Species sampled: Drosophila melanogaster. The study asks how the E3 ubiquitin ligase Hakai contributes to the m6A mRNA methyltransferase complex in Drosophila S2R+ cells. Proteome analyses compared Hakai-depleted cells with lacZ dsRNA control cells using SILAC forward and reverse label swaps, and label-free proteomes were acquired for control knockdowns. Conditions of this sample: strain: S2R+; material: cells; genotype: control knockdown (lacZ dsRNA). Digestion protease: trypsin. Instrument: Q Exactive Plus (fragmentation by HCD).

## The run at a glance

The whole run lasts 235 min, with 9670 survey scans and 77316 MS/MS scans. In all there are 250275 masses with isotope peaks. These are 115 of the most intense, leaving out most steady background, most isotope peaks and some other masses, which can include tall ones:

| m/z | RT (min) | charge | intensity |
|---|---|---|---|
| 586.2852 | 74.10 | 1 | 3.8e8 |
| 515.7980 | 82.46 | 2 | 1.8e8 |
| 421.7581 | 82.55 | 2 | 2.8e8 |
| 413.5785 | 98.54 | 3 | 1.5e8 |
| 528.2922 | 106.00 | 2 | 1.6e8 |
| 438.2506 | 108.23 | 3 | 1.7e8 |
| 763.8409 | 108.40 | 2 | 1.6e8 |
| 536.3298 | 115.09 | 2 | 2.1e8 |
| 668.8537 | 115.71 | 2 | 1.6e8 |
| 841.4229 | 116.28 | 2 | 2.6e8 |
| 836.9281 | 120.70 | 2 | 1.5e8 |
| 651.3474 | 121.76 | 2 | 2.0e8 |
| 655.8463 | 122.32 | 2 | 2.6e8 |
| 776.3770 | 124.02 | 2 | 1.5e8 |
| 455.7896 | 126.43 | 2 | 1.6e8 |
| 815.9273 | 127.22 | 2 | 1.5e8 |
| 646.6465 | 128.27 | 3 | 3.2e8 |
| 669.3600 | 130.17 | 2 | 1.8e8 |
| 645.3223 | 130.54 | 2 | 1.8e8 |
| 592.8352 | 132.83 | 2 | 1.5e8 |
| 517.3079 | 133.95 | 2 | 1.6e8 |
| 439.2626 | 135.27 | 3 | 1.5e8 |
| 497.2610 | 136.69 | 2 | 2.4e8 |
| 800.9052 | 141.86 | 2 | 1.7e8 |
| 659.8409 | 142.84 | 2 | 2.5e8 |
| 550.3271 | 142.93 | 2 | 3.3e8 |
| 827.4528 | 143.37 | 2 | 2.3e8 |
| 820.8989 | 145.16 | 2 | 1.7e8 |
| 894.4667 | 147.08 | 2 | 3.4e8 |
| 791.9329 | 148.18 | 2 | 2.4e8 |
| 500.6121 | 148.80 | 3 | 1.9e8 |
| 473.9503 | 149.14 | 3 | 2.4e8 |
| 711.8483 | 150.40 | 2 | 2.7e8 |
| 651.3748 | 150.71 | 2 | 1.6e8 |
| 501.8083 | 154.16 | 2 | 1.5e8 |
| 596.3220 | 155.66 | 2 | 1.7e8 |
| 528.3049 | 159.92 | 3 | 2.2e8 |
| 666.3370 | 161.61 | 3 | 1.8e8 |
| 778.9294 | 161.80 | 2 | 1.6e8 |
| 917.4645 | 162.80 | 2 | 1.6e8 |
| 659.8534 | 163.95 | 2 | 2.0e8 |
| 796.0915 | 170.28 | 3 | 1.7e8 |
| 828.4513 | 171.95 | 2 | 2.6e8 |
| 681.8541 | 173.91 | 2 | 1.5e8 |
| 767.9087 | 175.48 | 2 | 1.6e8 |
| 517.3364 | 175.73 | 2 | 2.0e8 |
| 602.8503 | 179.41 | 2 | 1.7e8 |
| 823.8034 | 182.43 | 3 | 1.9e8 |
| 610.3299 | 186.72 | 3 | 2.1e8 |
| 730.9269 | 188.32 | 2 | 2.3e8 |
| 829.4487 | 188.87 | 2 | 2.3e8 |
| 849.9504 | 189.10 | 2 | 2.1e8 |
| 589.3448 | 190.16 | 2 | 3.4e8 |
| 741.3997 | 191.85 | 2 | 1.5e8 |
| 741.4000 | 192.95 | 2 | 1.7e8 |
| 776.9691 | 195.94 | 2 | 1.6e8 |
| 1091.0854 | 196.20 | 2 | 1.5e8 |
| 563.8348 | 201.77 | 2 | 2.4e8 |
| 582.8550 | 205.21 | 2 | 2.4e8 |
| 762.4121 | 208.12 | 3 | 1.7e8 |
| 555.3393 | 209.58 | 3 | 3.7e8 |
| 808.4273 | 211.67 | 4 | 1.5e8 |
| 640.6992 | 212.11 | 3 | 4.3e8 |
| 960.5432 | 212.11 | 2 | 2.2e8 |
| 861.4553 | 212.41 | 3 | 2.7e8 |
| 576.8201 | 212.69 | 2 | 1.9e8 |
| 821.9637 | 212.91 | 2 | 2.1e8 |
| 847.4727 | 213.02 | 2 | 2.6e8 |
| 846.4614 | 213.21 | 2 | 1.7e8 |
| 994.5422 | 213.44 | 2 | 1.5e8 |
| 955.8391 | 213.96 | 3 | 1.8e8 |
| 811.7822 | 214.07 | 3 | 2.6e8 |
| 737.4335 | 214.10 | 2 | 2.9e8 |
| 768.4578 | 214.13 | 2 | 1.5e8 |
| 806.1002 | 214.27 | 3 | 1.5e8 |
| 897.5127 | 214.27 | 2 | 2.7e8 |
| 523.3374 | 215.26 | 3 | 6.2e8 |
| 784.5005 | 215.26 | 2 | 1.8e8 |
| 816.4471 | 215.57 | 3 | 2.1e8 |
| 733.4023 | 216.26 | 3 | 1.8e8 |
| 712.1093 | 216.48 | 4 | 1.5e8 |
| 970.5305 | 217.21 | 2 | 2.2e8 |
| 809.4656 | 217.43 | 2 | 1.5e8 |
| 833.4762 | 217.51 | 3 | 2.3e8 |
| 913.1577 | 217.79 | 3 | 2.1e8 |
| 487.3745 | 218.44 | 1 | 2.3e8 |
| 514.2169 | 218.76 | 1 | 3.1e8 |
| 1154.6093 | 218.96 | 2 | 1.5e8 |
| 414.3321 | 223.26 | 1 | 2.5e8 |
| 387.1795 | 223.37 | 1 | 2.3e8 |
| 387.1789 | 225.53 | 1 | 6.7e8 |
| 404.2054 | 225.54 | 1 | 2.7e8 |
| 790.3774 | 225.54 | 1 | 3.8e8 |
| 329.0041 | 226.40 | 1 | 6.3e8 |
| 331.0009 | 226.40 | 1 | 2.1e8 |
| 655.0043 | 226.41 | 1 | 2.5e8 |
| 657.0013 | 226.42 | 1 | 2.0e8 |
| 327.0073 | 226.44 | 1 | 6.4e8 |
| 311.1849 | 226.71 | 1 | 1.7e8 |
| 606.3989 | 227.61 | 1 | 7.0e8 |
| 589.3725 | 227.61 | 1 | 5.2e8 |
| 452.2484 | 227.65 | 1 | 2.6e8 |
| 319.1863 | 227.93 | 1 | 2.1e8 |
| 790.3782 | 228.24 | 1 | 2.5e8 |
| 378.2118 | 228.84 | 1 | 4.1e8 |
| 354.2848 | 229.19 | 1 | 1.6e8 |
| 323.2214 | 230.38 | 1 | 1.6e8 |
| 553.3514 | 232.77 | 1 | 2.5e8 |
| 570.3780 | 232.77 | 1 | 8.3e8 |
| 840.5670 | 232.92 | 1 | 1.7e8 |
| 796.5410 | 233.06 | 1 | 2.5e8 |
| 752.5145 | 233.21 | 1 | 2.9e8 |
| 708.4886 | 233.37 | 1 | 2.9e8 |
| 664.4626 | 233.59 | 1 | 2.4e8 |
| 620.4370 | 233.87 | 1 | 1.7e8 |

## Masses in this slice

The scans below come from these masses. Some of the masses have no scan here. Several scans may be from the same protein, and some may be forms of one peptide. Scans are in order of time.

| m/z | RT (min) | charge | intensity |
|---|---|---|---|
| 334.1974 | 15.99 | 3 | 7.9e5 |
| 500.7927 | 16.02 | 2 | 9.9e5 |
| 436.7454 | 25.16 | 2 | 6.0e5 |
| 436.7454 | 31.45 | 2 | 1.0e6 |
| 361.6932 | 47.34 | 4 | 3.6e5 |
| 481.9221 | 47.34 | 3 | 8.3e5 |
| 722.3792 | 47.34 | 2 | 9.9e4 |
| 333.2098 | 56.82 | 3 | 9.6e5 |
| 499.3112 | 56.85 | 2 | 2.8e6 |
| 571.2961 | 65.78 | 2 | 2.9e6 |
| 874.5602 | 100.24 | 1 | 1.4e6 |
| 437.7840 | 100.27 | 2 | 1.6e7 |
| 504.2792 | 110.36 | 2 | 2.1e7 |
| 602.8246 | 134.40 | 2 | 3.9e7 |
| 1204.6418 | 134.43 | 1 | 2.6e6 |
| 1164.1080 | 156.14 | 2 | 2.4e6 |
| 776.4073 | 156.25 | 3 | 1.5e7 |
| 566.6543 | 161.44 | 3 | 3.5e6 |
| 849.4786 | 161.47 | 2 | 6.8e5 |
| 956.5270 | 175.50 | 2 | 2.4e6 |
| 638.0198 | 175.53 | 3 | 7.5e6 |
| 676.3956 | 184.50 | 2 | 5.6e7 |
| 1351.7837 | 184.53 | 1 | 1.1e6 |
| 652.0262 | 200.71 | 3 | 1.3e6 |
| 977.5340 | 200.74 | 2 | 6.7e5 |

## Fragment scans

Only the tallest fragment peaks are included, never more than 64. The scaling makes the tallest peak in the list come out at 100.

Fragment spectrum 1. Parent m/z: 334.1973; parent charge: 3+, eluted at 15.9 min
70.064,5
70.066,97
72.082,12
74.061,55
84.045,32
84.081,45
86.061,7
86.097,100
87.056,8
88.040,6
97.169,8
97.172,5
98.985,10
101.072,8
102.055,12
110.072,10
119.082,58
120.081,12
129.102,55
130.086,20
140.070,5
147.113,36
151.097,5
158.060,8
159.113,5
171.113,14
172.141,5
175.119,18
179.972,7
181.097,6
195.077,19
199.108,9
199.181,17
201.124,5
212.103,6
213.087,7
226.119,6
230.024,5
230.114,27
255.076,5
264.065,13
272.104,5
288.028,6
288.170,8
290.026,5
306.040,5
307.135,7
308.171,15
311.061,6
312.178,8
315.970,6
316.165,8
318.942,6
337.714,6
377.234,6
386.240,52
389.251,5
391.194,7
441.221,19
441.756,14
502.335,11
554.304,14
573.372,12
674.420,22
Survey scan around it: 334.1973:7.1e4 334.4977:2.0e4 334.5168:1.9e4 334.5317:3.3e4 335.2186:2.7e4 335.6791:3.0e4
Interpretation: TQPTALNKK
ID confidence: high, 99%
Protein: Protein mini spindles (msps, Q9VEZ3)
Fragment annotation: immonium L/I 86.097, immonium P 70.066, y(1)-H2O 129.102, y(1) 2+ 74.061, y(7) 2+ 386.240, immonium K-NH3 84.081, y(1) 147.113, immonium Q-NH3 84.045, b(2) 230.114, y(6) 674.420, y(1)-NH3 130.086, int. PT-CO 171.113, y(8)-NH3 2+ 441.756, y(5) 573.372, y(4) 502.335, int. PT 199.108, immonium Q 101.072, immonium N 87.056, b(2)-NH3 213.087, b(2)-H2O 212.103, int. QP 226.119, int. PT-H2O 181.097, y(6) 2+ 337.714, y(7)-H2O 2+ 377.234, y(3) 389.251

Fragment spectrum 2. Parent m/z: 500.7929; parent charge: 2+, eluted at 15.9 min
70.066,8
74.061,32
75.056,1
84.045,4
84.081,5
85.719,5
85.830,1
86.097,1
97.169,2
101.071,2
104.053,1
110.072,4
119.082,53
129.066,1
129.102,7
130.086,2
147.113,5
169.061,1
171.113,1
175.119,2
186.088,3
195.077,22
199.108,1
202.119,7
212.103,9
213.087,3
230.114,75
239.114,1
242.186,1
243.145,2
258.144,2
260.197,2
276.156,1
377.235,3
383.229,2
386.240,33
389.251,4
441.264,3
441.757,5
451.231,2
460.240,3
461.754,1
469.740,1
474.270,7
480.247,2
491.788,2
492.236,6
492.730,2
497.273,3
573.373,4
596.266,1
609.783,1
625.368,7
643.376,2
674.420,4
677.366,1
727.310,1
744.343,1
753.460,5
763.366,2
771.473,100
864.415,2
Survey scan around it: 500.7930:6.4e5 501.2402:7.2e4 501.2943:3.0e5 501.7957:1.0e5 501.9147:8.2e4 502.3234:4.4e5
The same neutral mass as scan 1, at another charge and at about the same time. Recurring here: that scan's b(2), y(1), y(3), y(5), y(6) and y(7) 2+.
Interpretation: TQPTALNKK
ID confidence: high, 98%
Protein: Protein mini spindles (msps, Q9VEZ3)
Fragment annotation: y(7) 771.473, b(2) 230.114, y(7) 2+ 386.240, a(1) 74.061, b(2)-H2O 212.103, immonium P 70.066, a(2) 202.119, y(1)-H2O 129.102, int. PTALNK 625.368, y(7)-H2O 753.460, y(8)-NH3 2+ 441.757, immonium K-NH3 84.081, y(1) 147.113, y(5) 573.373, y(6) 674.420, immonium Q-NH3 84.045, y(3) 389.251, b(2)-NH3 213.087, y(7)-H2O 2+ 377.235, y(8)-H2O 2+ 441.264, int. PTALN 497.273, parent-H2O 2+ 491.788, int. PTAL 383.229, int. NK 243.145, immonium Q 101.071, y(1)-NH3 130.086, immonium L/I 86.097, int. PT 199.108, int. PT-CO 171.113

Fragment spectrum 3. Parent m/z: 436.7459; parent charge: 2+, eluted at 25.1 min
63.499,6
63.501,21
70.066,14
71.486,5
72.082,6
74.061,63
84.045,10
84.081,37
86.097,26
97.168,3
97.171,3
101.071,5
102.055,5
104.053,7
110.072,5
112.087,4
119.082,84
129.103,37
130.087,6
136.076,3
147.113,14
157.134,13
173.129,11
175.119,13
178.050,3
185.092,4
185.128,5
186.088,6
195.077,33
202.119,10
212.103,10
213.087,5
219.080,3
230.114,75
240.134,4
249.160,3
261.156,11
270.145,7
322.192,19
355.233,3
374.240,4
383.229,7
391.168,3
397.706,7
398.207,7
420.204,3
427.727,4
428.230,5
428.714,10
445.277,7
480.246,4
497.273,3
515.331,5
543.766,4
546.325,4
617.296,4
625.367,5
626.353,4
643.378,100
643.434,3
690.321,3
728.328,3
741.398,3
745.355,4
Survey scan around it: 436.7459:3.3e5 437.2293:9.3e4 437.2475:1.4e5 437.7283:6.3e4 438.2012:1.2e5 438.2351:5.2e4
Against scan 1, the neutral mass is about 128.09 Da lighter. Recurring here: that scan's b(2) and y(1). Moved by the same mass, divided by the ion's charge: that scan's y(3) to 261.156 (y(2) here), y(4) to 374.240 (y(3) here), y(5) to 445.277 (y(4) here), y(6) to 546.325 (y(5) here), y(7) 2+ to 322.192 (y(6) 2+ here).
Interpretation: TQPTALNK
ID confidence: high, 99%
Protein: Protein mini spindles (msps, Q9VEZ3)
Fragment annotation: y(6) 643.378, b(2) 230.114, a(1) 74.061, immonium K-NH3 84.081, y(1)-H2O 129.103, immonium L/I 86.097, y(6) 2+ 322.192, y(1) 147.113, immonium P 70.066, int. AL-CO 157.134, y(2) 261.156, immonium Q-NH3 84.045, b(2)-H2O 212.103, a(2) 202.119, int. PTAL 383.229, y(4) 445.277, int. PTA 270.145, y(1)-NH3 130.087, b(2)-NH3 213.087, y(6)-H2O 625.367, immonium Q 101.071, parent-NH3 2+ 428.230, int. AL 185.128, y(3) 374.240, y(5) 546.325, y(6)-NH3 626.353, int. PTALN 497.273

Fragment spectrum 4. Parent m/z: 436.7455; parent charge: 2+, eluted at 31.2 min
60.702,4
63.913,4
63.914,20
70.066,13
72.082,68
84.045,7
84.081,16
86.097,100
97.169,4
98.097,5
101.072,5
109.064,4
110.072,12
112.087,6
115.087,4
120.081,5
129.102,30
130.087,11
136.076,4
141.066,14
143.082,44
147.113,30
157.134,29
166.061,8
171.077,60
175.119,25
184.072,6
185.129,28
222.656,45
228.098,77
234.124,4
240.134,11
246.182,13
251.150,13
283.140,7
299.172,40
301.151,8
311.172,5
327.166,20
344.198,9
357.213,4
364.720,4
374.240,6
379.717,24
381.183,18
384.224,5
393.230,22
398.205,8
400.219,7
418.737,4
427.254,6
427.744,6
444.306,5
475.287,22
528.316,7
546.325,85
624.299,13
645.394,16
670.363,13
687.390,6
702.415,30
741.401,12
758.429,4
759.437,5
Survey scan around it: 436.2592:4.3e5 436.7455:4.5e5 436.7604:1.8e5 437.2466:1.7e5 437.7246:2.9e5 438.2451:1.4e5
The same precursor as scan 3, but 6 min later. Recurring here: scan 3's y(1), y(3) and y(5).
Interpretation: TQPTALNK
ID confidence: low, 50%
Also possible: TQPATLNK (very low, 5%)
Protein: Protein mini spindles (msps, Q9VEZ3), if the peptide is right
Fragment annotation, taking the likeliest candidate: immonium L/I 86.097, y(5) 546.325, a(3) 299.172, y(1)-H2O 129.102, y(1) 147.113, b(3) 327.166, immonium K-NH3 84.081, immonium P 70.066, y(1)-NH3 130.087, int. QPTA 398.205, int. TALN 400.219, immonium Q-NH3 84.045, y(5)-H2O 528.316, parent-H2O 2+ 427.744, y(3) 374.240, immonium Q 101.072, y(3)-NH3 357.213

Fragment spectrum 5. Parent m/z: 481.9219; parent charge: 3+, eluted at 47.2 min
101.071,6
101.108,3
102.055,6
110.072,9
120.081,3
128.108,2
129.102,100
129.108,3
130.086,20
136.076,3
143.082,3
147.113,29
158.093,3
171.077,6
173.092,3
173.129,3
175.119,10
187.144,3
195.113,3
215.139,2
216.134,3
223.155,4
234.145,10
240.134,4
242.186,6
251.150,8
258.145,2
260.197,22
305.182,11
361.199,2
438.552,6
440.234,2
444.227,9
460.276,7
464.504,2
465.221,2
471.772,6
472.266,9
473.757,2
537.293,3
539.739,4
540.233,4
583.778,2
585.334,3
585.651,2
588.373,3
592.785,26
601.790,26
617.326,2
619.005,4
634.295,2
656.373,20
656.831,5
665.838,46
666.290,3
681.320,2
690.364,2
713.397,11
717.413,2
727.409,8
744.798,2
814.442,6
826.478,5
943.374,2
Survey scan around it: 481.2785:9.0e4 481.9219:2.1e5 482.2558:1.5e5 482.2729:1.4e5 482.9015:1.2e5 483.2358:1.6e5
Interpretation: IKEC[+125.0477]QEKAEIK
ID confidence: high, 99%
Protein: Protein mini spindles (msps, Q9VEZ3)
Fragment annotation: y(1)-H2O 129.102, y(10) 2+ 665.838, y(1) 147.113, b(9) 2+ 592.785, y(9) 2+ 601.790, y(2) 260.197, y(1)-NH3 130.086, y(10) 3+ 444.227, y(4) 460.276, b(2) 242.186, immonium E 102.055, immonium Q 101.071, y(10)-H2O 2+ 656.831, y(5) 588.373, immonium K 101.108, y(6) 717.413, b(9)-H2O 2+ 583.778

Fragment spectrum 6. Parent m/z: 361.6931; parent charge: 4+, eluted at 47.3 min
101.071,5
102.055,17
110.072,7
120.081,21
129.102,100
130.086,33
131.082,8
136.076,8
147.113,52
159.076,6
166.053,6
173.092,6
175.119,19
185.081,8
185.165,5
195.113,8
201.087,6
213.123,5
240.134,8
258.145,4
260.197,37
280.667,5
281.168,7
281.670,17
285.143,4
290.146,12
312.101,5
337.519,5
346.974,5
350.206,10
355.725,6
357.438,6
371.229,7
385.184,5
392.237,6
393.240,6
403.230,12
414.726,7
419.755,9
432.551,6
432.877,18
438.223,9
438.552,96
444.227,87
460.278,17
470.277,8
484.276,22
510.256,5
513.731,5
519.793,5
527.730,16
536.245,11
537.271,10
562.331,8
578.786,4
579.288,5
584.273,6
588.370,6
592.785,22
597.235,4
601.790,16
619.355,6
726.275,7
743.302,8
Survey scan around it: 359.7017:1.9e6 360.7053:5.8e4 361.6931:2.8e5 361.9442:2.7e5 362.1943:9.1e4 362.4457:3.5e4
The same neutral mass as scan 5, at another charge and at about the same time. Recurring here: that scan's b(9) 2+, y(1), y(2), y(4), y(5), y(9) 2+ and y(10) 3+.
Interpretation: IKEC[+125.0477]QEKAEIK
ID confidence: high, 99%
Protein: Protein mini spindles (msps, Q9VEZ3)
Fragment annotation: y(1)-H2O 129.102, y(10) 3+ 444.227, y(1) 147.113, y(2) 260.197, y(1)-NH3 130.086, b(9) 2+ 592.785, immonium E 102.055, y(4) 460.278, y(9) 2+ 601.790, y(6)-H2O 2+ 350.206, y(8) 2+ 537.271, y(7)-NH3 2+ 414.726, b(3) 371.229, parent-NH3 4+ 357.438, b(9)-NH3 2+ 584.273, y(5) 588.370, immonium Q 101.071

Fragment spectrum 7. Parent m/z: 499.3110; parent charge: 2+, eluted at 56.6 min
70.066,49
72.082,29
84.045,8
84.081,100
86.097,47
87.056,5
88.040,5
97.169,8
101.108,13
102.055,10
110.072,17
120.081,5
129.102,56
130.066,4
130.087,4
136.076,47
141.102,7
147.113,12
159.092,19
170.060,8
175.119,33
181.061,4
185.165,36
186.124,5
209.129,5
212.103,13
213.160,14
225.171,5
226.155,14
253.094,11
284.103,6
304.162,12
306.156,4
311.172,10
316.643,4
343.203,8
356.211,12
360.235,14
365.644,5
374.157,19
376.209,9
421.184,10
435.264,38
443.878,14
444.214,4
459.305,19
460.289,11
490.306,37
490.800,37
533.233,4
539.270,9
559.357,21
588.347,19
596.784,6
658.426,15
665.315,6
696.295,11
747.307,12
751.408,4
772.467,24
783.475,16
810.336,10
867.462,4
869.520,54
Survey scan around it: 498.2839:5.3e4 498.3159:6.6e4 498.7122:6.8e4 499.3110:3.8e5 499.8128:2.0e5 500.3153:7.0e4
Interpretation: KPNVVTALR
ID confidence: high, 99%
Protein: Protein mini spindles (msps, Q9VEZ3)
Fragment annotation: immonium K-NH3 84.081, y(8) 869.520, immonium P 70.066, immonium L/I 86.097, y(8) 2+ 435.264, parent-NH3 2+ 490.800, parent-H2O 2+ 490.306, y(1) 175.119, immonium V 72.082, y(7) 772.467, y(5) 559.357, y(6) 658.426, b(2) 226.155, a(1) 101.108, y(4) 460.289, int. PNV 311.172, immonium N 87.056, b(2)-NH3 209.129

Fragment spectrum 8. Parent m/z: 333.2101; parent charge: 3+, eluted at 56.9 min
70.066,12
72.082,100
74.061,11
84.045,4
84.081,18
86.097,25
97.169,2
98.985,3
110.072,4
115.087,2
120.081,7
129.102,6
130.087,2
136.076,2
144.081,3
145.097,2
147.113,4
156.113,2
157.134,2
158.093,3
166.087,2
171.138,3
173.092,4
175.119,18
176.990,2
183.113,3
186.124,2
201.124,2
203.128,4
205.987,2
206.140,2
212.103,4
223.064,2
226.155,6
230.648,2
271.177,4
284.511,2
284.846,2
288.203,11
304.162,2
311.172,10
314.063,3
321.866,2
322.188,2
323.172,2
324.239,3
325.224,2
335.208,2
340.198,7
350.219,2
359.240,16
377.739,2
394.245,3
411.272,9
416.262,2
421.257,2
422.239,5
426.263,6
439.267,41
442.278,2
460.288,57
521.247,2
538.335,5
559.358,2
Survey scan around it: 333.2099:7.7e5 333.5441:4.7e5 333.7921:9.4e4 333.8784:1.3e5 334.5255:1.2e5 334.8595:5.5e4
The same neutral mass as scan 7, at another charge and at about the same time. Recurring here: scan 7's b(2), y(1), y(4) and y(5).
Interpretation: KPNVVTALR
ID confidence: high, 99%
Protein: Protein mini spindles (msps, Q9VEZ3)
Fragment annotation: immonium V 72.082, y(4) 460.288, b(4) 439.267, immonium L/I 86.097, y(1) 175.119, immonium K-NH3 84.081, y(3) 359.240, immonium P 70.066, y(2) 288.203, immonium T 74.061, int. PNV 311.172, a(4) 411.272, b(3) 340.198, b(2) 226.155, y(8)-H2O 2+ 426.263, b(4)-NH3 422.239, b(5) 538.335, int. TA 173.092, y(2)-NH3 271.177, int. PN 212.103, int. VT-H2O 183.113, y(1)-NH3 158.093, b(3)-NH3 323.172, int. TA-CO 145.097, y(4) 2+ 230.648, y(5) 559.358, b(4)-H2O 421.257, y(4)-H2O 442.278, b(3)-H2O 322.188, int. VT 201.124

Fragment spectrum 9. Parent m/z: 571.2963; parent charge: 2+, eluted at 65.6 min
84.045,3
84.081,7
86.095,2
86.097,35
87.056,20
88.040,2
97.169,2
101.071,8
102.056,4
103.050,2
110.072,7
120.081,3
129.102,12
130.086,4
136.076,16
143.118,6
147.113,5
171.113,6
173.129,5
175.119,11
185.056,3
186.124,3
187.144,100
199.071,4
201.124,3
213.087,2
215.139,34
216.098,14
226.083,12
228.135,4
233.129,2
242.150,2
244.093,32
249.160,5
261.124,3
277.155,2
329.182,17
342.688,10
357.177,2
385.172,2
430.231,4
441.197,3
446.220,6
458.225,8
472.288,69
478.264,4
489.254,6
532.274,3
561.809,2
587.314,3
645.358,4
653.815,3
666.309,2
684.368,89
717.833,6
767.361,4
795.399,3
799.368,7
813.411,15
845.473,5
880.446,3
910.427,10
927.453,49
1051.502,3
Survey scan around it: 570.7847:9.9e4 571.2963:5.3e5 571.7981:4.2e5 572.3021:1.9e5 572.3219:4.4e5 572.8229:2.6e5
Interpretation: TLNEPDPTVR
ID confidence: high, 99%
Protein: Protein mini spindles (msps, Q9VEZ3)
Fragment annotation: a(2) 187.144, y(6) 684.368, y(4) 472.288, y(8) 927.453, immonium L/I 86.097, b(2) 215.139, int. NE 244.093, immonium N 87.056, b(3) 329.182, y(7) 813.411, int. NE-CO 216.098, int. NE-H2O 226.083, y(1) 175.119, y(6) 2+ 342.688, y(8)-NH3 910.427, b(4) 458.225, int. TV-CO 173.129, int. LN 228.135, immonium E 102.056, a(4) 430.231, b(7) 767.361, immonium E-H2O 84.045, b(4)-NH3 441.197, y(7)-H2O 795.399, y(5) 587.314, int. TV 201.124, int. LNE 357.177, int. PD 213.087, immonium D 88.040

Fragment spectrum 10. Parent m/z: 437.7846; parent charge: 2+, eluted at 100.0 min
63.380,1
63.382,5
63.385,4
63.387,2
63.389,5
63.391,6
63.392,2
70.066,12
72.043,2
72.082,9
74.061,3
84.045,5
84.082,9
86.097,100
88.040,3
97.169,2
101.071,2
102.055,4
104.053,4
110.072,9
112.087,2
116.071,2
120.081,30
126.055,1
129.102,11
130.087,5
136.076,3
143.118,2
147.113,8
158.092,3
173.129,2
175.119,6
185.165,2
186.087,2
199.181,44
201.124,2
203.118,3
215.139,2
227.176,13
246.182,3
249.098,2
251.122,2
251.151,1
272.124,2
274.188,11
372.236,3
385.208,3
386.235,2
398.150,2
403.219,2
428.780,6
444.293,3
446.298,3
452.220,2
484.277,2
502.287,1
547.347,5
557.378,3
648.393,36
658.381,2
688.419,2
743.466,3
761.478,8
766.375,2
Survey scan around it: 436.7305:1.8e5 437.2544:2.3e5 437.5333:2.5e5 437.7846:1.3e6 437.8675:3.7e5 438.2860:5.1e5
Interpretation: LLTTSLVK
ID confidence: high, 99%
Protein: Protein mini spindles (msps, Q9VEZ3)
Fragment annotation: immonium L/I 86.097, a(2) 199.181, y(6) 648.393, b(2) 227.176, y(1)-H2O 129.102, immonium K-NH3 84.082, immonium V 72.082, y(7) 761.478, y(1) 147.113, parent-H2O 2+ 428.780, y(5) 547.347, y(1)-NH3 130.087, y(2) 246.182, immonium T 74.061, y(7)-H2O 2+ 372.236, y(4) 446.298, y(7)-H2O 743.466, int. LTTS 403.219, int. SL-CO 173.129, int. SL 201.124, y(4)-NH3 2+ 215.139

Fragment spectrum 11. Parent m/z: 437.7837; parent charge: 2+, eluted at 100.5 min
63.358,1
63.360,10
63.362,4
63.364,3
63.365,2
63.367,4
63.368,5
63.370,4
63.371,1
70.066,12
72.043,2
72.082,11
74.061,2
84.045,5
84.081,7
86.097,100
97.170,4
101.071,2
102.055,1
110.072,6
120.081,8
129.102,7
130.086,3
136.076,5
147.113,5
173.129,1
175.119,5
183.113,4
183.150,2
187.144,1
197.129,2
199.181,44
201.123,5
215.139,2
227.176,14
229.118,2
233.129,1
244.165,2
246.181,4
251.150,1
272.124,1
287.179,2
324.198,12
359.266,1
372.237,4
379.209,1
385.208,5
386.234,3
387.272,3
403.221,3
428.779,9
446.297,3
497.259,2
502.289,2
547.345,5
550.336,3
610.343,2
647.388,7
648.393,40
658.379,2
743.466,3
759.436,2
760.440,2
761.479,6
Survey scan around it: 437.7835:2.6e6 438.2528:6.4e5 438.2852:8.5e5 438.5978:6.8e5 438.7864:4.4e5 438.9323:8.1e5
The same precursor as scan 10 and at about the same time. The peaks in common include that scan's b(2), y(1), y(2), y(4), y(5), y(6) and y(7).
Interpretation: LLTTSLVK
ID confidence: high, 99%
Protein: Protein mini spindles (msps, Q9VEZ3)
Fragment annotation: immonium L/I 86.097, a(2) 199.181, y(6) 648.393, b(2) 227.176, immonium V 72.082, parent-H2O 2+ 428.779, immonium K-NH3 84.081, y(1)-H2O 129.102, y(7) 761.479, y(5) 547.345, int. SL 201.123, y(1) 147.113, y(2) 246.181, int. SL-H2O 183.113, y(7)-H2O 2+ 372.237, y(1)-NH3 130.086, int. LTTS 403.221, y(7)-H2O 743.466, y(4) 446.297, immonium T 74.061, y(4)-NH3 2+ 215.139, int. SL-CO 173.129, y(3) 359.266

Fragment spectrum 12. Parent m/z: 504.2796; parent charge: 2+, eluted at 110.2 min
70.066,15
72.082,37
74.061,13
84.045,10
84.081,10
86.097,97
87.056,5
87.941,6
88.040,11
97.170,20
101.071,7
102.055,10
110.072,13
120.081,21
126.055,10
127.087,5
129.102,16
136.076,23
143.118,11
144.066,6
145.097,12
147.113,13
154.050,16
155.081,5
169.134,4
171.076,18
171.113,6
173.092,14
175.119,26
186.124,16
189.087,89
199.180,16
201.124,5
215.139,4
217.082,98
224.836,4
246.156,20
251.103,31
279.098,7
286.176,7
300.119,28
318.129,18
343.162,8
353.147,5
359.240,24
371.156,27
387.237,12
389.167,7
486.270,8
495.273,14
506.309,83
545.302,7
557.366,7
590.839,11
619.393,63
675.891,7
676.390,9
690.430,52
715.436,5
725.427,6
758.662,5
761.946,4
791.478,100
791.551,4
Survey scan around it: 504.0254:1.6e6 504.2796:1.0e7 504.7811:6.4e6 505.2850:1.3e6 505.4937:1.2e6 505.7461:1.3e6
Interpretation: SETALFIAR
ID confidence: high, 99%
Protein: Protein mini spindles (msps, Q9VEZ3)
Fragment annotation: y(7) 791.478, b(2) 217.082, immonium L/I 86.097, a(2) 189.087, y(4) 506.309, y(5) 619.393, y(6) 690.430, b(3)-H2O 300.119, b(4)-H2O 371.156, y(1) 175.119, y(3) 359.240, immonium F 120.081, y(2) 246.156, b(3) 318.129, int. TA 173.092, parent-H2O 2+ 495.273, immonium T 74.061, y(7)-H2O 2+ 387.237, int. TA-CO 145.097, immonium E-H2O 84.045, immonium E 102.055, b(4) 389.167, int. TAL 286.176, int. TA-H2O 155.081

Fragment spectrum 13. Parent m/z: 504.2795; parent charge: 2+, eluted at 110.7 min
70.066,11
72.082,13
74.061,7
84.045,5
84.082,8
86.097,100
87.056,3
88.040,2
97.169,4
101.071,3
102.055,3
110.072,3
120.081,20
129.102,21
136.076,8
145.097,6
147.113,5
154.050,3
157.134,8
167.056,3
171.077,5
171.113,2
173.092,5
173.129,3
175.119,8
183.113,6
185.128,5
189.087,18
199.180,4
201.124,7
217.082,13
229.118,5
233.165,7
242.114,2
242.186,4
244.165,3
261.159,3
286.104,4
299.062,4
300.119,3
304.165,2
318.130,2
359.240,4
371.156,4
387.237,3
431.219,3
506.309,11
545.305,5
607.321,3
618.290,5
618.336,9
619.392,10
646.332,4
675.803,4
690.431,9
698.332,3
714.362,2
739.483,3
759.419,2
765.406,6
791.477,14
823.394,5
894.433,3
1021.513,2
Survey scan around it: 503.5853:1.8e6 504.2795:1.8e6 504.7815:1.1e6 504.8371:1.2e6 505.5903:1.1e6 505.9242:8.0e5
Same precursor as scan 12 and at about the same time. The peaks in common include scan 12's b(2), b(3), y(1), y(3), y(4), y(5), y(6) and y(7).
Interpretation: SETALFIAR
ID confidence: high, 99%
Protein: Protein mini spindles (msps, Q9VEZ3)
Fragment annotation: immonium L/I 86.097, immonium F 120.081, a(2) 189.087, y(7) 791.477, b(2) 217.082, y(4) 506.309, y(5) 619.392, y(6) 690.431, y(1) 175.119, int. AL-CO 157.134, immonium T 74.061, int. LF-CO 233.165, int. TA-CO 145.097, immonium E-H2O 84.045, int. TA 173.092, int. AL 185.128, b(4)-H2O 371.156, y(3) 359.240, b(3)-H2O 300.119, int. LF 261.159, y(7)-H2O 2+ 387.237, immonium E 102.055, b(3) 318.130

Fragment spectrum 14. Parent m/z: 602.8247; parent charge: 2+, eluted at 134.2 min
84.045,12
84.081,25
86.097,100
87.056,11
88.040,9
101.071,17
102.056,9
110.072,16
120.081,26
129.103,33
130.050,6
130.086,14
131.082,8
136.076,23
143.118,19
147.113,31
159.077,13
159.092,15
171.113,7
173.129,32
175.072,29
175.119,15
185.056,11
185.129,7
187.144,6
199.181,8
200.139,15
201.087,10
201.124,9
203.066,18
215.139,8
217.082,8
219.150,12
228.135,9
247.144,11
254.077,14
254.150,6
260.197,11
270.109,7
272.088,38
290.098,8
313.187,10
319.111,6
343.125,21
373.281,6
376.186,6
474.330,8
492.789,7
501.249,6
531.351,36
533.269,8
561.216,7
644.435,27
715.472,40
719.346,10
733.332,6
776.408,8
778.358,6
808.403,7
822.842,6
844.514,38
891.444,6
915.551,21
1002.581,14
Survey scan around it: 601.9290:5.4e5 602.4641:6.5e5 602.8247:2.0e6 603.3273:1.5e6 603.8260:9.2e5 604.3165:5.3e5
Interpretation: DSSAEALGTLIK
ID confidence: high, 99%
Protein: Protein mini spindles (msps, Q9VEZ3)
Fragment annotation: immonium L/I 86.097, y(7) 715.472, y(8) 844.514, b(3)-H2O 272.088, y(5) 531.351, y(1)-H2O 129.103, y(1) 147.113, a(2) 175.072, y(6) 644.435, immonium K-NH3 84.081, y(9) 915.551, b(4)-H2O 343.125, int. LG-CO 143.118, b(2) 203.066, y(10) 1002.581, y(1)-NH3 130.086, int. SA 159.077, immonium E-H2O 84.045, b(2)-H2O 185.056, y(2) 260.197, int. AE 201.087, immonium E 102.056, a(1) 88.040, b(3) 290.098, y(4) 474.330, int. TL 215.139, int. SA-CO 131.082, int. LG 171.113, y(10)-H2O 2+ 492.789, int. AL 185.129, b(6) 561.216, int. TL-CO 187.144, y(3) 373.281

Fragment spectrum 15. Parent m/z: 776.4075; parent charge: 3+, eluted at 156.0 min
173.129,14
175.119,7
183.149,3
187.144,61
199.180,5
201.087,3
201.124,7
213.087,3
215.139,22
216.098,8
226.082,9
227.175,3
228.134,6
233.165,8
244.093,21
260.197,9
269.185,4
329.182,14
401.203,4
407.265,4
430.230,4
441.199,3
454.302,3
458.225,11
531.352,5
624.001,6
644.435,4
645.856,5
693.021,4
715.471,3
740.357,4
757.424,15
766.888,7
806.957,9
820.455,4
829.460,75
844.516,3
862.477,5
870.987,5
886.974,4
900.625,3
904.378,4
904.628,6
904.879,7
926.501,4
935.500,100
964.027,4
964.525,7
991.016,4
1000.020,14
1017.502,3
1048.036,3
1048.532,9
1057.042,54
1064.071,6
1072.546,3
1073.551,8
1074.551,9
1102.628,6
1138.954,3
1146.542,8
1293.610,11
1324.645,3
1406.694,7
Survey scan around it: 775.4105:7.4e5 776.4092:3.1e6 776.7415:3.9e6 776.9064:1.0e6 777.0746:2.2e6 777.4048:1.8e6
Against scan 14, this peptide measures about 1122.57 Da heavier. Recurring here: that scan's y(2), y(5), y(6), y(7) and y(8).
Interpretation: TLNEPDPTVRDSSAEALGTLIK
ID confidence: high, 99%
Protein: Protein mini spindles (msps, Q9VEZ3)
Fragment annotation: y(18) 2+ 935.500, y(16) 2+ 829.460, y(3) 2+ 187.144, y(20) 2+ 1057.042, b(2) 215.139, int. NE 244.093, y(19) 2+ 1000.020, int. TV-CO 173.129, b(3) 329.182, b(4) 458.225, y(2) 260.197, int. NE-H2O 226.082, y(20)-NH3 2+ 1048.532, int. NE-CO 216.098, int. TV 201.124, int. LN 228.134, y(5) 531.352, int. LI-CO 199.180, a(4) 430.230, y(19)-H2O 2+ 991.016, y(17) 2+ 886.974, y(18)-H2O 2+ 926.501, y(16)-H2O 2+ 820.455, y(6) 644.435, int. AE 201.087, y(20)-H2O 2+ 1048.036, y(7) 715.471, int. LI 227.175, int. PD 213.087, b(4)-NH3 441.199, y(8) 844.516

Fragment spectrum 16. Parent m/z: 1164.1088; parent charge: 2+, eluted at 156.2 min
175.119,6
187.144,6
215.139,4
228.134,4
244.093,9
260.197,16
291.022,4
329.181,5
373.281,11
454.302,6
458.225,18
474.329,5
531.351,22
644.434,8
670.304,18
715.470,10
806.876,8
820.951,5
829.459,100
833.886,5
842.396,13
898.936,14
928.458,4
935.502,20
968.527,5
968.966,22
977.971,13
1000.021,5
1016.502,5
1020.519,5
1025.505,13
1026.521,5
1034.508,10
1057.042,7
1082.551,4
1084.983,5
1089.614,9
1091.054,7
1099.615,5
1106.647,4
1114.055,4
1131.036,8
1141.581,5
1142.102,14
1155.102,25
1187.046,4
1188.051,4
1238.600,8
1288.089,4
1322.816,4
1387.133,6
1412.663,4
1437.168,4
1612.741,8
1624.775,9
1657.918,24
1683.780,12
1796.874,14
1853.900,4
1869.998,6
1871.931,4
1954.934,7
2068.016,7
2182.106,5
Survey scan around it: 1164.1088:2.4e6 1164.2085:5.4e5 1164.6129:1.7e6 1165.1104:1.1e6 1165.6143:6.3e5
The same neutral mass as scan 15, at another charge and at about the same time. Recurring here: scan 15's y(2), y(5), y(6), y(7), y(16) 2+, y(18) 2+, y(19) 2+ and y(20) 2+.
Interpretation: TLNEPDPTVRDSSAEALGTLIK
ID confidence: high, 99%
Protein: Protein mini spindles (msps, Q9VEZ3)
Fragment annotation: y(16) 2+ 829.459, parent-H2O 2+ 1155.102, y(16) 1657.918, b(19)-H2O 2+ 968.966, y(5) 531.351, y(18) 2+ 935.502, b(6) 670.304, b(4) 458.225, y(2) 260.197, b(17) 1796.874, b(17) 2+ 898.936, b(20)-H2O 2+ 1025.505, b(16) 2+ 842.396, b(19) 2+ 977.971, b(16) 1683.780, y(3) 373.281, b(20) 2+ 1034.508, y(7) 715.470, y(11) 1089.614, int. NE 244.093, b(15) 1612.741, y(6) 644.434, b(11) 1238.600, b(15) 2+ 806.876, b(20) 2068.016, b(21) 2+ 1091.054, y(20) 2+ 1057.042, b(19) 1954.934, y(18) 1869.998, a(2) 187.144, b(3) 329.181, y(19) 2+ 1000.021, b(16)-NH3 2+ 833.886, y(4) 474.329, y(16)-NH3 2+ 820.951, b(13) 1412.663, int. LN 228.134, b(21)-NH3 2+ 1082.551, b(2) 215.139, b(18) 1853.900

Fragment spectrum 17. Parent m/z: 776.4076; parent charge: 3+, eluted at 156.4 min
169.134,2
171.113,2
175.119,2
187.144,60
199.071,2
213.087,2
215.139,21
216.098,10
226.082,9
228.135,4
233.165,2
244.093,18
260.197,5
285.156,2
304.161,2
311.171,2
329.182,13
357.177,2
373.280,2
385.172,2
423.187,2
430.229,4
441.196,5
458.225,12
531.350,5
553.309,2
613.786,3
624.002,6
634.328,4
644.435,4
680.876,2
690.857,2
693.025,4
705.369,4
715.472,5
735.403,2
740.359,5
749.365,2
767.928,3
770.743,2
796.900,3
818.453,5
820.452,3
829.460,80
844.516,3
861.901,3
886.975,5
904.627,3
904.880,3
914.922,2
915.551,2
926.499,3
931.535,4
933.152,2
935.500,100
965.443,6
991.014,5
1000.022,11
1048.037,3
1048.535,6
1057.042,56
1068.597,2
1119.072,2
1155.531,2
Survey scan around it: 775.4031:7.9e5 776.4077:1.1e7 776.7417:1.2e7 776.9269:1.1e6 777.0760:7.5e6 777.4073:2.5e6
Same precursor as scan 15 and at about the same time. Shared peaks include that scan's y(6), y(7), y(8), y(16) 2+, y(17) 2+, y(18) 2+, y(19) 2+ and y(20) 2+.
Interpretation: TLNEPDPTVRDSSAEALGTLIK
ID confidence: high, 99%
Protein: Protein mini spindles (msps, Q9VEZ3)
Fragment annotation: y(18) 2+ 935.500, y(16) 2+ 829.460, y(3) 2+ 187.144, y(20) 2+ 1057.042, b(2) 215.139, int. NE 244.093, b(3) 329.182, b(4) 458.225, y(19) 2+ 1000.022, int. NE-CO 216.098, int. NE-H2O 226.082, y(20)-NH3 2+ 1048.535, y(19)-H2O 2+ 991.014, y(7) 715.472, y(5) 531.350, b(4)-NH3 441.196, y(2) 260.197, y(17) 2+ 886.975, y(6) 644.435, a(4) 430.229, int. LN 228.135, y(20)-H2O 2+ 1048.037, y(16)-H2O 2+ 820.452, y(18)-H2O 2+ 926.499, y(8) 844.516, int. PD 213.087, y(13) 2+ 680.876, y(9) 915.551, y(3) 373.280, int. LG 171.113, int. LNE 357.177, b(3)-H2O 311.171

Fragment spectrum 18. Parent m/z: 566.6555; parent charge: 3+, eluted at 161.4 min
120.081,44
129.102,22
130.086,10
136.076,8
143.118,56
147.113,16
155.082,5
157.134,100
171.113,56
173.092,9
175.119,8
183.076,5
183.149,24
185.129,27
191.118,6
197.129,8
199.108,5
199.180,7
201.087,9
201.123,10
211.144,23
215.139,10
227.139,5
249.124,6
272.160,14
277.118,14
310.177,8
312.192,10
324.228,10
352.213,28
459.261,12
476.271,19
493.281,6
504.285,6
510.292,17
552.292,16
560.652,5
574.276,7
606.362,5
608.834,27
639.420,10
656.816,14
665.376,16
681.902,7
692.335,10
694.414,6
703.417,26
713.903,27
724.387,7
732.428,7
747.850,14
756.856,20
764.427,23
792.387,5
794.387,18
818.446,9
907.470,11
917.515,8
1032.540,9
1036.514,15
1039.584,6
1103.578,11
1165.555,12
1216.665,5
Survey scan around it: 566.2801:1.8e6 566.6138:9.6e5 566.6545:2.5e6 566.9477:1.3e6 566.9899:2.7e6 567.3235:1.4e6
Interpretation: AVTPLLADVDPLKM[+15.9949]AK
ID confidence: high, 99%
Protein: Protein mini spindles (msps, Q9VEZ3)
Fragment annotation: int. LA-CO 157.134, a(2) 143.118, b(2) 171.113, y(6) 2+ 352.213, y(11) 2+ 608.834, y(13) 2+ 713.903, int. LA 185.129, y(6) 703.417, int. PL-CO 183.149, int. PL 211.144, y(14) 2+ 764.427, y(1)-H2O 129.102, y(13) 3+ 476.271, int. PLLAD 510.292, y(12) 2+ 665.376, y(1) 147.113, y(10) 2+ 552.292, b(3) 272.160, y(8) 2+ 459.261, y(10) 1103.578, int. TPL 312.192, y(1)-NH3 130.086, y(6)-CH4SO 639.420, y(2)-NH3 201.123, int. PLL 324.228, y(7) 818.446, y(9) 1032.540, y(8) 917.515, y(14)-CH4SO 2+ 732.428, y(13)-CH4SO 2+ 681.902, y(10)-CH4SO 1039.584, y(4) 493.281, int. TP 199.108, y(5) 606.362, parent-H2O 3+ 560.652, y(11) 1216.665

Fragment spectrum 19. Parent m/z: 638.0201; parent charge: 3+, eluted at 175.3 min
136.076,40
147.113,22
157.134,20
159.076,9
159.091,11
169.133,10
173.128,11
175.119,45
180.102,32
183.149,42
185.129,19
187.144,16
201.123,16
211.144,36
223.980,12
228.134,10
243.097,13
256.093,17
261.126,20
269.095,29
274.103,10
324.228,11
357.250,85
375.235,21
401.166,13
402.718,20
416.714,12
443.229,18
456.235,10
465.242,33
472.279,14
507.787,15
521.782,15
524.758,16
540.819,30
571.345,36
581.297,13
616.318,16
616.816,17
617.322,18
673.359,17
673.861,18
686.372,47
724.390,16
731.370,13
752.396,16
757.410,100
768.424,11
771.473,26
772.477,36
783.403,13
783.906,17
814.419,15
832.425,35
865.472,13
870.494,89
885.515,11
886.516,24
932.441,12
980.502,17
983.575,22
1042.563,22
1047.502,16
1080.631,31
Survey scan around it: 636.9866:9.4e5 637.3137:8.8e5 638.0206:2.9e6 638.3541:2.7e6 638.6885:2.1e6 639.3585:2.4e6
Interpretation: LM[+15.9949]GDKAVTPLLADVDPLK
ID confidence: high, 99%
Protein: Protein mini spindles (msps, Q9VEZ3)
Fragment annotation: y(7) 757.410, y(8) 870.494, y(3) 357.250, y(6) 686.372, int. PL-CO 183.149, int. PL 211.144, y(5) 571.345, b(8) 832.425, b(9) 2+ 465.242, y(10) 1080.631, y(10) 2+ 540.819, y(9) 983.575, b(10) 1042.563, y(1) 147.113, b(2) 261.126, int. LA-CO 157.134, int. LA 185.129, int. VT 201.123, b(10) 2+ 521.782, b(8)-H2O 814.419, y(4) 472.279, int. ADVD 401.166, b(7) 731.370, b(9)-CH4SO 865.472, b(8) 2+ 416.714, int. VT-CO 173.128, b(8)-CH4SO 768.424, int. PLL 324.228, b(9)-H2O 2+ 456.235

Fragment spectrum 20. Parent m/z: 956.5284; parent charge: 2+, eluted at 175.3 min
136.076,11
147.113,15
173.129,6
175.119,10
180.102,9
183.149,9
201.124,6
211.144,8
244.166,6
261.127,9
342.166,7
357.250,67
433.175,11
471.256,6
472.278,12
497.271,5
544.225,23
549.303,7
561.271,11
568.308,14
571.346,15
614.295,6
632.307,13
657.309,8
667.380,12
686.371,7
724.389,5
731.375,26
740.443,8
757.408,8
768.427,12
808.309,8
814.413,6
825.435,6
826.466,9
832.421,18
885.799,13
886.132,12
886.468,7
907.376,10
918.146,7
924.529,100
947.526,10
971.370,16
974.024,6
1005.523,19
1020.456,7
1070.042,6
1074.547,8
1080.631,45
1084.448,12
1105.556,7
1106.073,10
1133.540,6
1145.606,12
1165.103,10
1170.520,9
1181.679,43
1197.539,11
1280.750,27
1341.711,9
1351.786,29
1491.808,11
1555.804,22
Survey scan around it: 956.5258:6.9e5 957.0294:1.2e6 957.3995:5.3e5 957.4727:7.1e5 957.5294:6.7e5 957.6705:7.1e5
The same neutral mass as scan 19, at another charge and at about the same time. Shared peaks include scan 19's b(8), y(1), y(3), y(4), y(5), y(6), y(7) and y(10).
Interpretation: LM[+15.9949]GDKAVTPLLADVDPLK
ID confidence: high, 99%
Protein: Protein mini spindles (msps, Q9VEZ3)
Fragment annotation: parent-CH4SO 2+ 924.529, y(3) 357.250, y(10) 1080.631, y(11) 1181.679, y(13) 1351.786, y(12) 1280.750, b(7) 731.375, b(15) 1555.804, b(8) 832.421, y(5) 571.346, y(1) 147.113, b(6)-CH4SO 568.308, b(6) 632.307, b(7)-CH4SO 667.380, b(8)-CH4SO 768.427, y(4) 472.278, b(15)-CH4SO 1491.808, b(4) 433.175, b(5) 561.271, parent-H2O 2+ 947.526, b(13) 1341.711, y(16) 2+ 826.466, b(2) 261.127, int. PL-CO 183.149, y(14) 2+ 740.443, int. PL 211.144, y(7) 757.408, y(6) 686.371, b(6)-H2O 614.295, int. VT-CO 173.129, int. VT 201.124, b(8)-H2O 814.413, b(5)-CH4SO 497.271

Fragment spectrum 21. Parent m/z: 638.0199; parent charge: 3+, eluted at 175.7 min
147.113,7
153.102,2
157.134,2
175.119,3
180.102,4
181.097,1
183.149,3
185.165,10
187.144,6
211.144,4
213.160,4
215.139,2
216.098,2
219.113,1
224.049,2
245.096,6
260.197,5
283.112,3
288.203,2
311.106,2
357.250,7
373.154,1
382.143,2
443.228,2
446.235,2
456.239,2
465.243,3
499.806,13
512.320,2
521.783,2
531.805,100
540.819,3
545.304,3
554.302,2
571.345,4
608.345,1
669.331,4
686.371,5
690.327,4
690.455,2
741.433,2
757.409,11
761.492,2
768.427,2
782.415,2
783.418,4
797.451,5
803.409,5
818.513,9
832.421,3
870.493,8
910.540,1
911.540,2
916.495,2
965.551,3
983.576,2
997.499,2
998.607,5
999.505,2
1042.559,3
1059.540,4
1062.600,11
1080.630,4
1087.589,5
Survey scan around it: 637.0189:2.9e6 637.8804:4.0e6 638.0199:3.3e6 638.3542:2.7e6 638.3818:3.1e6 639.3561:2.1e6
Same precursor as scan 19 and at about the same time. The peaks in common include that scan's y(3), y(5), y(6), y(7), y(8), y(9), y(10) and y(10) 2+.
Interpretation: LM[+15.9949]GDKAVTPLLADVDPLK
ID confidence: high, 99%
Protein: Protein mini spindles (msps, Q9VEZ3)
Fragment annotation: y(7) 757.409, y(8) 870.493, y(1) 147.113, y(3) 357.250, y(6) 686.371, y(2) 260.197, y(10) 1080.630, y(5) 571.345, int. PL 211.144, int. PL-CO 183.149, b(8) 832.421, y(10) 2+ 540.819, b(10) 1042.559, b(9) 2+ 465.243, y(9) 983.576, b(10) 2+ 521.783, b(9)-H2O 2+ 456.239, b(8)-CH4SO 768.427
Likely interfering peptide: LVPM[+15.9949]GAGFLILK/2 at m/z 637.88, with b(2) 213.160, y(6) 690.455, y(7) 761.492, y(8) 818.513, y(9) 965.551, y(10) 1062.600

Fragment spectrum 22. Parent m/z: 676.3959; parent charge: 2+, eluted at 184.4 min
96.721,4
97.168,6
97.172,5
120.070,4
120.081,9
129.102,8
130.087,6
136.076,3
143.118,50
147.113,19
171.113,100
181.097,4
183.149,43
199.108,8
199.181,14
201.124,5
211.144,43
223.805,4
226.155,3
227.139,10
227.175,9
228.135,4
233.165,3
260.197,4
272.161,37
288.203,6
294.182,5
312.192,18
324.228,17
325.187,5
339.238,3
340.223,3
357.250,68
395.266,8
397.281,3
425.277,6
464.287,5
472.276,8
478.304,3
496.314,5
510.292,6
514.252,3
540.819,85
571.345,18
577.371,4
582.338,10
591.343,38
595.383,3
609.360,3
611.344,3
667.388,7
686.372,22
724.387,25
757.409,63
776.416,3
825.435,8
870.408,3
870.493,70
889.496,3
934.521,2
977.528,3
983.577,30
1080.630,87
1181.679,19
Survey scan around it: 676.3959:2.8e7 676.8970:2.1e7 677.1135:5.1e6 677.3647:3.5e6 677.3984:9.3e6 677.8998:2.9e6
Compared with scan 18, the neutral mass is about 346.17 Da lighter. Recurring here: that scan's b(2), b(3) and y(1). Moved by the same mass: scan 18's y(5) to 260.197 (y(2) here), y(6) to 357.250 (y(3) here), y(7) to 472.276 (y(4) here), y(8) to 571.345 (y(5) here), y(9) to 686.372 (y(6) here).
Interpretation: AVTPLLADVDPLK
ID confidence: high, 99%
Protein: Protein mini spindles (msps, Q9VEZ3)
Fragment annotation: b(2) 171.113, y(10) 1080.630, y(10) 2+ 540.819, y(8) 870.493, y(3) 357.250, y(7) 757.409, a(2) 143.118, int. PL 211.144, int. PL-CO 183.149, y(11) 2+ 591.343, b(3) 272.161, y(9) 983.577, y(6) 686.372, y(1) 147.113, y(11) 1181.679, y(5) 571.345, int. TPL 312.192, int. PLL 324.228, int. LL-CO 199.181, y(11)-H2O 2+ 582.338, int. LL 227.175, int. TP 199.108, int. PLLA 395.266, y(4) 472.276, y(1)-H2O 129.102, parent-H2O 2+ 667.388, y(1)-NH3 130.087, int. PLLAD 510.292, int. TPLL 425.277, int. VT 201.124, int. TPL-H2O 294.182, b(5)-H2O 464.287, y(2) 260.197, int. TP-H2O 181.097, b(6)-H2O 577.371, b(6) 595.383, b(10)-H2O 977.528, y(3)-NH3 340.223, int. PLLADV 609.360, y(3)-H2O 339.238

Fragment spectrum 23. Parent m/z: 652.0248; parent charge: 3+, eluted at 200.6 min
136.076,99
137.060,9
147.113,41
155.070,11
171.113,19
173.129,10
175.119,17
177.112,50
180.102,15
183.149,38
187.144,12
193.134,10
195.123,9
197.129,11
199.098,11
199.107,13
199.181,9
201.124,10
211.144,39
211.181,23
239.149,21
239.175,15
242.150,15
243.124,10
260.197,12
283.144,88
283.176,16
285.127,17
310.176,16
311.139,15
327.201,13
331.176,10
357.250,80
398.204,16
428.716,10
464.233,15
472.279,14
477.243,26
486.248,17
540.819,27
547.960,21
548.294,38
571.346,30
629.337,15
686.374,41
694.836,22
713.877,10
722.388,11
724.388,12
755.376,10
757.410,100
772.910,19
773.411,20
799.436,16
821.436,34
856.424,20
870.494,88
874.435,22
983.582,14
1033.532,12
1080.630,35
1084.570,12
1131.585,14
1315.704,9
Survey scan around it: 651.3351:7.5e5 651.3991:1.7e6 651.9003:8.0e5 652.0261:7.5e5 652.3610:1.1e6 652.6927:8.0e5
Compared with scan 20, this peptide measures about 42.01 Da heavier. Recurring here: that scan's y(1), y(3), y(4), y(5), y(6), y(7) and y(10). Shifted by that mass: that scan's b(8) to 874.435.
Interpretation: [+42.0106]-LM[+15.9949]GDKAVTPLLADVDPLK
ID confidence: fairly high, 85%
Protein: Protein mini spindles (msps, Q9VEZ3)
Fragment annotation: y(7) 757.410, y(8) 870.494, y(3) 357.250, y(1) 147.113, y(6) 686.374, int. PL 211.144, int. PL-CO 183.149, y(10) 1080.630, y(5) 571.346, y(10) 2+ 540.819, b(9)-H2O 2+ 477.243, b(8) 874.435, b(8)-H2O 856.424, int. AV 171.113, b(2)-H2O 285.127, b(9) 2+ 486.248, y(9) 983.582, y(4) 472.279, int. TP 199.107, b(10) 1084.570, y(2) 260.197, int. VT-CO 173.129, b(8)-H2O 2+ 428.716, b(7)-H2O 755.376, int. VT 201.124

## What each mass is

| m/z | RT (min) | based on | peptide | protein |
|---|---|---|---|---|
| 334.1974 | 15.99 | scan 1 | TQPTALNKK | msps |
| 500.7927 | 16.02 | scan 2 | TQPTALNKK | msps |
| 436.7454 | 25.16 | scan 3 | TQPTALNK | msps |
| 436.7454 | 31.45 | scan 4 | TQPTALNK (uncertain) | msps, if the peptide is right |
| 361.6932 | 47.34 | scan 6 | IKEC[+125.0477]QEKAEIK | msps |
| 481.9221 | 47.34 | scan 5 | IKEC[+125.0477]QEKAEIK | msps |
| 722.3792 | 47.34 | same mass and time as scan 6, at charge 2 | IKEC[+125.0477]QEKAEIK | msps |
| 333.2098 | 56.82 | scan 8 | KPNVVTALR | msps |
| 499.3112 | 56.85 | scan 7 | KPNVVTALR | msps |
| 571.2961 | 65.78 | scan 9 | TLNEPDPTVR | msps |
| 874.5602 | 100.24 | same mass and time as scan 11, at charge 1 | LLTTSLVK | msps |
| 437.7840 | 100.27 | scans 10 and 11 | LLTTSLVK | msps |
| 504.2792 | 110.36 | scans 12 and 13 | SETALFIAR | msps |
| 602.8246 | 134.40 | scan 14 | DSSAEALGTLIK | msps |
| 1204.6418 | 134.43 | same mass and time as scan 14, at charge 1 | DSSAEALGTLIK | msps |
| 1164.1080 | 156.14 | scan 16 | TLNEPDPTVRDSSAEALGTLIK | msps |
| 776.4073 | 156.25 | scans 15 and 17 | TLNEPDPTVRDSSAEALGTLIK | msps |
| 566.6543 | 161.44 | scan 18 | AVTPLLADVDPLKM[+15.9949]AK | msps |
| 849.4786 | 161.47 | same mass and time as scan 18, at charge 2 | AVTPLLADVDPLKM[+15.9949]AK | msps |
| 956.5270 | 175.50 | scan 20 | LM[+15.9949]GDKAVTPLLADVDPLK | msps |
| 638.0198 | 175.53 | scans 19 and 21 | LM[+15.9949]GDKAVTPLLADVDPLK | msps |
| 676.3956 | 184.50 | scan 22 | AVTPLLADVDPLK | msps |
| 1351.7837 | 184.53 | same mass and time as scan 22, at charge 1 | AVTPLLADVDPLK | msps |
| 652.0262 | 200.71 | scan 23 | [+42.0106]-LM[+15.9949]GDKAVTPLLADVDPLK | msps |
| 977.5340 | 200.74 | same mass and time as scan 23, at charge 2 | [+42.0106]-LM[+15.9949]GDKAVTPLLADVDPLK | msps |

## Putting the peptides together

- Scans 1, 2, 3, 5, 6, 7, 8, 9, 10, 11, 12, 13, 14, 15, 16, 17, 18, 19, 20, 21, 22 and 23: 12 peptides of Protein mini spindles (msps, Q9VEZ3). These scans cover residues 374-382, 414-422, 427-435 and 439-500 of its 2042 residues. Scan 4 may belong here too.